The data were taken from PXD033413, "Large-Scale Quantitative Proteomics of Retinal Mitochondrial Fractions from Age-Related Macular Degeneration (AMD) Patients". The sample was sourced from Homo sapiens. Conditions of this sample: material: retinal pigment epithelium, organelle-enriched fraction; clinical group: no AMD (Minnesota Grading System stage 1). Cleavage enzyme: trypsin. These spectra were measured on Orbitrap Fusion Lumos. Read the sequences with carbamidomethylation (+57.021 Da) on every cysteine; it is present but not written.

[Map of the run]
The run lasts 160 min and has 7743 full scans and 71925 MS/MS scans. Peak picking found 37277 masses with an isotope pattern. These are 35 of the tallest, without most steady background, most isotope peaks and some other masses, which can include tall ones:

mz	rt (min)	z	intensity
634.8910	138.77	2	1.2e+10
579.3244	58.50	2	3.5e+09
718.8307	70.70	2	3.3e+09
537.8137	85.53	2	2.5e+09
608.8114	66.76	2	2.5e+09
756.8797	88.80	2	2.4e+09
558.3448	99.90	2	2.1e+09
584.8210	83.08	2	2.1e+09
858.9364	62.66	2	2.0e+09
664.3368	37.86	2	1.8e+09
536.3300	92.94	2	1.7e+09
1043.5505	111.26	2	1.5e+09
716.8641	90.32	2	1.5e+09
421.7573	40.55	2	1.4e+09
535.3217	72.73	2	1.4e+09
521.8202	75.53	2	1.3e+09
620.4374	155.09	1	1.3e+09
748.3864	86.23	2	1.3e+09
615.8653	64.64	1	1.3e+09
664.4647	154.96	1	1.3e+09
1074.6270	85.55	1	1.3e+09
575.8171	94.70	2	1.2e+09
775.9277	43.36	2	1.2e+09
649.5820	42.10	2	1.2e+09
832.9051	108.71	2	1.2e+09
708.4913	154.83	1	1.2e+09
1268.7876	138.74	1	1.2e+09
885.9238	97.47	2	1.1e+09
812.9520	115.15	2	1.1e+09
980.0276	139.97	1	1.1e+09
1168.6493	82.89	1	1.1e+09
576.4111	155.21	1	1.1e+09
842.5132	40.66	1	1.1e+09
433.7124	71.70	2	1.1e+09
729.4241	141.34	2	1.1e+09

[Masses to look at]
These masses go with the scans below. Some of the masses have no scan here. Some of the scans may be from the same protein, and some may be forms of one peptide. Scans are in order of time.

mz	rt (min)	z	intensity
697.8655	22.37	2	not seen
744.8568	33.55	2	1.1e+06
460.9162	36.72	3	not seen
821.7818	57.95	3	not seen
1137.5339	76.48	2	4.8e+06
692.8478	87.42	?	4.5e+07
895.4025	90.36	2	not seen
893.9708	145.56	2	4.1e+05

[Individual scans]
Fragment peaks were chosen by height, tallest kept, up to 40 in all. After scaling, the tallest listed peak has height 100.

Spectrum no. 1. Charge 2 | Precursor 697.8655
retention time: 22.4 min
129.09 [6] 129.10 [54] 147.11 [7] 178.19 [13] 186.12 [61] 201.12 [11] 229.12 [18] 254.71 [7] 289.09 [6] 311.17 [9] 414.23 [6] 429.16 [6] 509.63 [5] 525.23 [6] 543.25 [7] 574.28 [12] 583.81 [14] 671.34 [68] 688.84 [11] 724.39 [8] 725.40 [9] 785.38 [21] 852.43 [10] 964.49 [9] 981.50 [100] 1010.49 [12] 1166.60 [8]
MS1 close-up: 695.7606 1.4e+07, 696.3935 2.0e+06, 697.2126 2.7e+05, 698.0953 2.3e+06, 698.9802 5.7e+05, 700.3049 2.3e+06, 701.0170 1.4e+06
Ranking:
#1 VEGKPVNPPESNK | 99%
Protein: Trafficking protein particle complex subunit 9 (TRAPPC9, Q96Q05)
Assignments:
y1-H2O 129.10
y1 147.11
GK internal 186.12
a2 201.12
b2 229.12
PVN internal 311.17
b4 414.23
PPESN internal 525.23
y5 574.28
y11++ 583.81
y6 671.34
b7 724.39
y7 785.38
y9 981.50
y11 1166.60

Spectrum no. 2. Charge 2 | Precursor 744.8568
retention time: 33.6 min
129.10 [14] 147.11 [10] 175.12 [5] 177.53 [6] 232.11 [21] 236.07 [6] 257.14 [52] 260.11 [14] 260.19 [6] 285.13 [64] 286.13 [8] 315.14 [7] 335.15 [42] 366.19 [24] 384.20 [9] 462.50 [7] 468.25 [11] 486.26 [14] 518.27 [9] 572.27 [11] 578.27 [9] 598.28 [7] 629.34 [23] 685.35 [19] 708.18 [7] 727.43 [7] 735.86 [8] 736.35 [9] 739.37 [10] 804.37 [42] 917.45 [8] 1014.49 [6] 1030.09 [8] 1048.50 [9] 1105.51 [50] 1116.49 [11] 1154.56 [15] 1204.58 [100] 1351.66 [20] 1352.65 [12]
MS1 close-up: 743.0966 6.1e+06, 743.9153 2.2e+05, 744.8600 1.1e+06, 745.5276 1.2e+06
Ranking:
#1 HFVGMLPEKDCR | 99%
Protein: Destrin (DSTN, P60981)
Assignments:
y1 175.12
a2 257.14
b2 285.13
y2 335.15
b3-H2O 366.19
b3 384.20
b5 572.27
y4 578.27
b6 685.35
prec-H2O++ 735.86
prec-NH3++ 736.35
y6 804.37
y7 917.45
y8 1048.50
y9 1105.51
b10 1154.56
y10 1204.58
y11 1351.66

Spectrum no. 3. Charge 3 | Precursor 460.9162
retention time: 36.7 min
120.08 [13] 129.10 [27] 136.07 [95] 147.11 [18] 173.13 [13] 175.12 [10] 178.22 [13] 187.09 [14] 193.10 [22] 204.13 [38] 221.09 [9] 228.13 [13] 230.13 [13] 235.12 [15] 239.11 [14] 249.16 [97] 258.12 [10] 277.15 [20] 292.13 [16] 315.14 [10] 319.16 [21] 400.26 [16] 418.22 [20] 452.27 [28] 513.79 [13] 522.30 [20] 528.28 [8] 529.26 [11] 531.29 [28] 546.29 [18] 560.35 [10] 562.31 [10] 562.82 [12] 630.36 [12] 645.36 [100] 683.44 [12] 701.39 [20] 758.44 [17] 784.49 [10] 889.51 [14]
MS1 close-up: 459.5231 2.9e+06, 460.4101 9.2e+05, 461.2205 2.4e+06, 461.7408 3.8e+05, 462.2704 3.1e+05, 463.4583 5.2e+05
Ranking:
#1 AWPHDTIGSLKR | 90%
Protein: Transmembrane and ubiquitin-like domain-containing protein 1 (TMUB1, Q9BVT8)
Assignments:
y1 175.12
a2 230.13
b2 258.12
y9++ 513.79
y5 560.35
y10++ 562.31
y10++ iso1 562.82
y8 889.51
Likely co-fragmented peptide: YIVQVDGK, 2+, precursor 461.25. Ions: y1 147.11, y2 204.13, b2 277.15, y3 319.16, y5 546.29, y6 645.36, y7 758.44

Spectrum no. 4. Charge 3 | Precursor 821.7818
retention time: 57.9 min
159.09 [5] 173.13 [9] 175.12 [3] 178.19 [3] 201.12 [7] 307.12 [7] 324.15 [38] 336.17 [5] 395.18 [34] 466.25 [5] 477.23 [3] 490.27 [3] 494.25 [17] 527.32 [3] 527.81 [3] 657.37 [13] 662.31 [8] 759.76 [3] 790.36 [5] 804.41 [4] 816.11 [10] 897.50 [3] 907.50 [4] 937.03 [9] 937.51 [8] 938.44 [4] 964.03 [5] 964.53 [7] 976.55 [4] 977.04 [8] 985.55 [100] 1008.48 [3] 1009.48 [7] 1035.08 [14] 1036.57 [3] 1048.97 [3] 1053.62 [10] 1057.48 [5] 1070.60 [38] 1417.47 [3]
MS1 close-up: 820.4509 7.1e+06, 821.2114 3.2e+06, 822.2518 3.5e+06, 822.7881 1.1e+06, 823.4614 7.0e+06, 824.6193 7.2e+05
Ranking:
#1 WHAVPPQHTLGSVPGSSIALRPR | 90%
Protein: Isoform 2 of Chondroitin sulfate proteoglycan 5 (CSPG5, O95196-2) (or a close relative)
Assignments:
imm(W) 159.09
SI-CO internal 173.13
y1 175.12
SI internal 201.12
b2 324.15
b3 395.18
a4 466.25
b8++ 477.23
b4 494.25
y10++ 527.32
y22+++ 759.76
prec-NH3+++ 816.11
y18++ 937.03
y19-H2O++ 976.55
y19-NH3++ 977.04
y19++ 985.55
y20++ 1035.08
y10 1053.62
y21++ 1070.60

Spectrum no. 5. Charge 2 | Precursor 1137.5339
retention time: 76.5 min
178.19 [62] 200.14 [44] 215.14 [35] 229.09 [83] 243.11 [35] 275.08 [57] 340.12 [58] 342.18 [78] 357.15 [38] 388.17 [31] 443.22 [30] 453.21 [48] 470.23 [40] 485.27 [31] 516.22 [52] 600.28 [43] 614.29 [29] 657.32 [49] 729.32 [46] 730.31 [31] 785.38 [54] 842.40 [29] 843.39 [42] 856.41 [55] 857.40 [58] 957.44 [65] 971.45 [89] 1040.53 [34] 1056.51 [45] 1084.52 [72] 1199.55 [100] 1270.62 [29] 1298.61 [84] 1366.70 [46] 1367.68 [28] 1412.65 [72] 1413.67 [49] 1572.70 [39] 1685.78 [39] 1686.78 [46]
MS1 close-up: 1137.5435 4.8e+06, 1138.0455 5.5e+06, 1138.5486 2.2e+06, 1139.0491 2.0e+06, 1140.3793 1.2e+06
Ranking:
#1 LEGGKGDQADLDVNCLQNNLT | 99%
Protein: Isoform 2 of Chondroitin sulfate proteoglycan 5 (CSPG5, O95196-2) (or a close relative)
Assignments:
a2 215.14
NN internal 229.09
QN internal 243.11
NC internal 275.08
NNL internal 342.18
QNN internal 357.15
NCL internal 388.17
y4-H2O 443.22
LQNN internal 470.23
b5 485.27
NCLQ internal 516.22
b12++ 600.28
b7 657.32
b8 785.38
b16++ 843.39
b9 856.41
b10 971.45
b11 1084.52
b12 1199.55
a13 1270.62
b13 1298.61
b14 1412.65
b15 1572.70
b16 1685.78
b16 iso1 1686.78

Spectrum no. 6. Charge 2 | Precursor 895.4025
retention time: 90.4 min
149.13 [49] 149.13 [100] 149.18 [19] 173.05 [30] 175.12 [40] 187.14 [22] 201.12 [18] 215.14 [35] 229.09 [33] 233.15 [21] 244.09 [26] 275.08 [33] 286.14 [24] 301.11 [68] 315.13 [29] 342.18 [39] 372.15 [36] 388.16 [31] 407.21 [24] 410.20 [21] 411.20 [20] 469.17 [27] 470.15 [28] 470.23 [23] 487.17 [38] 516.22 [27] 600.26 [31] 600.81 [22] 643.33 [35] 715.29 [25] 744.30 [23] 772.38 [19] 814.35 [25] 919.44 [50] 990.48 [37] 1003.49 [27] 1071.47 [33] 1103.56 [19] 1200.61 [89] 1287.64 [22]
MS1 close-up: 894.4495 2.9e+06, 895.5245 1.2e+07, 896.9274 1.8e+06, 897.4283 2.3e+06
Compared with scan 5, this peptide measures about 484.26 Da lighter. Shifted by that mass: that scan's b7 to 173.05 (b2 here), b8 to 301.11 (b3 here), b9 to 372.15 (b4 here), b10 to 487.17 (b5 here), b11 to 600.26 (b6 here).
Ranking:
#1 GDQADLDVNCLQNNLT | 99%
Protein: Isoform 2 of Chondroitin sulfate proteoglycan 5 (CSPG5, O95196-2) (or a close relative)
Assignments:
b2 173.05
y2-H2O 215.14
y2 233.15
b3 301.11
DQA internal 315.13
NNL internal 342.18
b4 372.15
NCL internal 388.16
b5-H2O 469.17
b5-NH3 470.15
LQNN internal 470.23
b5 487.17
NCLQ internal 516.22
b6 600.26
b7 715.29
b8 814.35

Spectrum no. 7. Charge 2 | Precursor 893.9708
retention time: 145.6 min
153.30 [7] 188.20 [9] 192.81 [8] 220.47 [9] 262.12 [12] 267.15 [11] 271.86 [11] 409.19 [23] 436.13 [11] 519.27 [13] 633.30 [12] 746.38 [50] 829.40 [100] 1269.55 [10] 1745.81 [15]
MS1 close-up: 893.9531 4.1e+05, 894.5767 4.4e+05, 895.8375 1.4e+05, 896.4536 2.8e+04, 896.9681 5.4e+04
Ranking:
#1 (-18.01)-EIFFNILVPGAEEAQK | 40%
Protein: Protein OS-9 (OS9, Q13438), if the peptide is right
Assignments:
FN internal 262.12
FFN internal 409.19
b4 519.27
b5 633.30
b6 746.38
y8 829.40

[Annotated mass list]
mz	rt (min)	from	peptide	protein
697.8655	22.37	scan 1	VEGKPVNPPESNK	TRAPPC9
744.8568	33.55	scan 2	HFVGMLPEKDCR	DSTN
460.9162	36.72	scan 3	AWPHDTIGSLKR	TMUB1
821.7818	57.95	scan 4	WHAVPPQHTLGSVPGSSIALRPR	CSPG5 (or a close relative)
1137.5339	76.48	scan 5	LEGGKGDQADLDVNCLQNNLT	CSPG5 (or a close relative)
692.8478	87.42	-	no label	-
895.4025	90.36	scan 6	GDQADLDVNCLQNNLT	CSPG5 (or a close relative)
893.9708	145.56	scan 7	(-18.01)-EIFFNILVPGAEEAQK (only a guess)	OS9, if the peptide is right

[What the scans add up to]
- Scans 4, 5 and 6: 3 peptides of Isoform 2 of Chondroitin sulfate proteoglycan 5 (CSPG5, O95196-2). These scans cover residues 320-342 and 519-539 of its 539 residues. Each could also come from a close relative.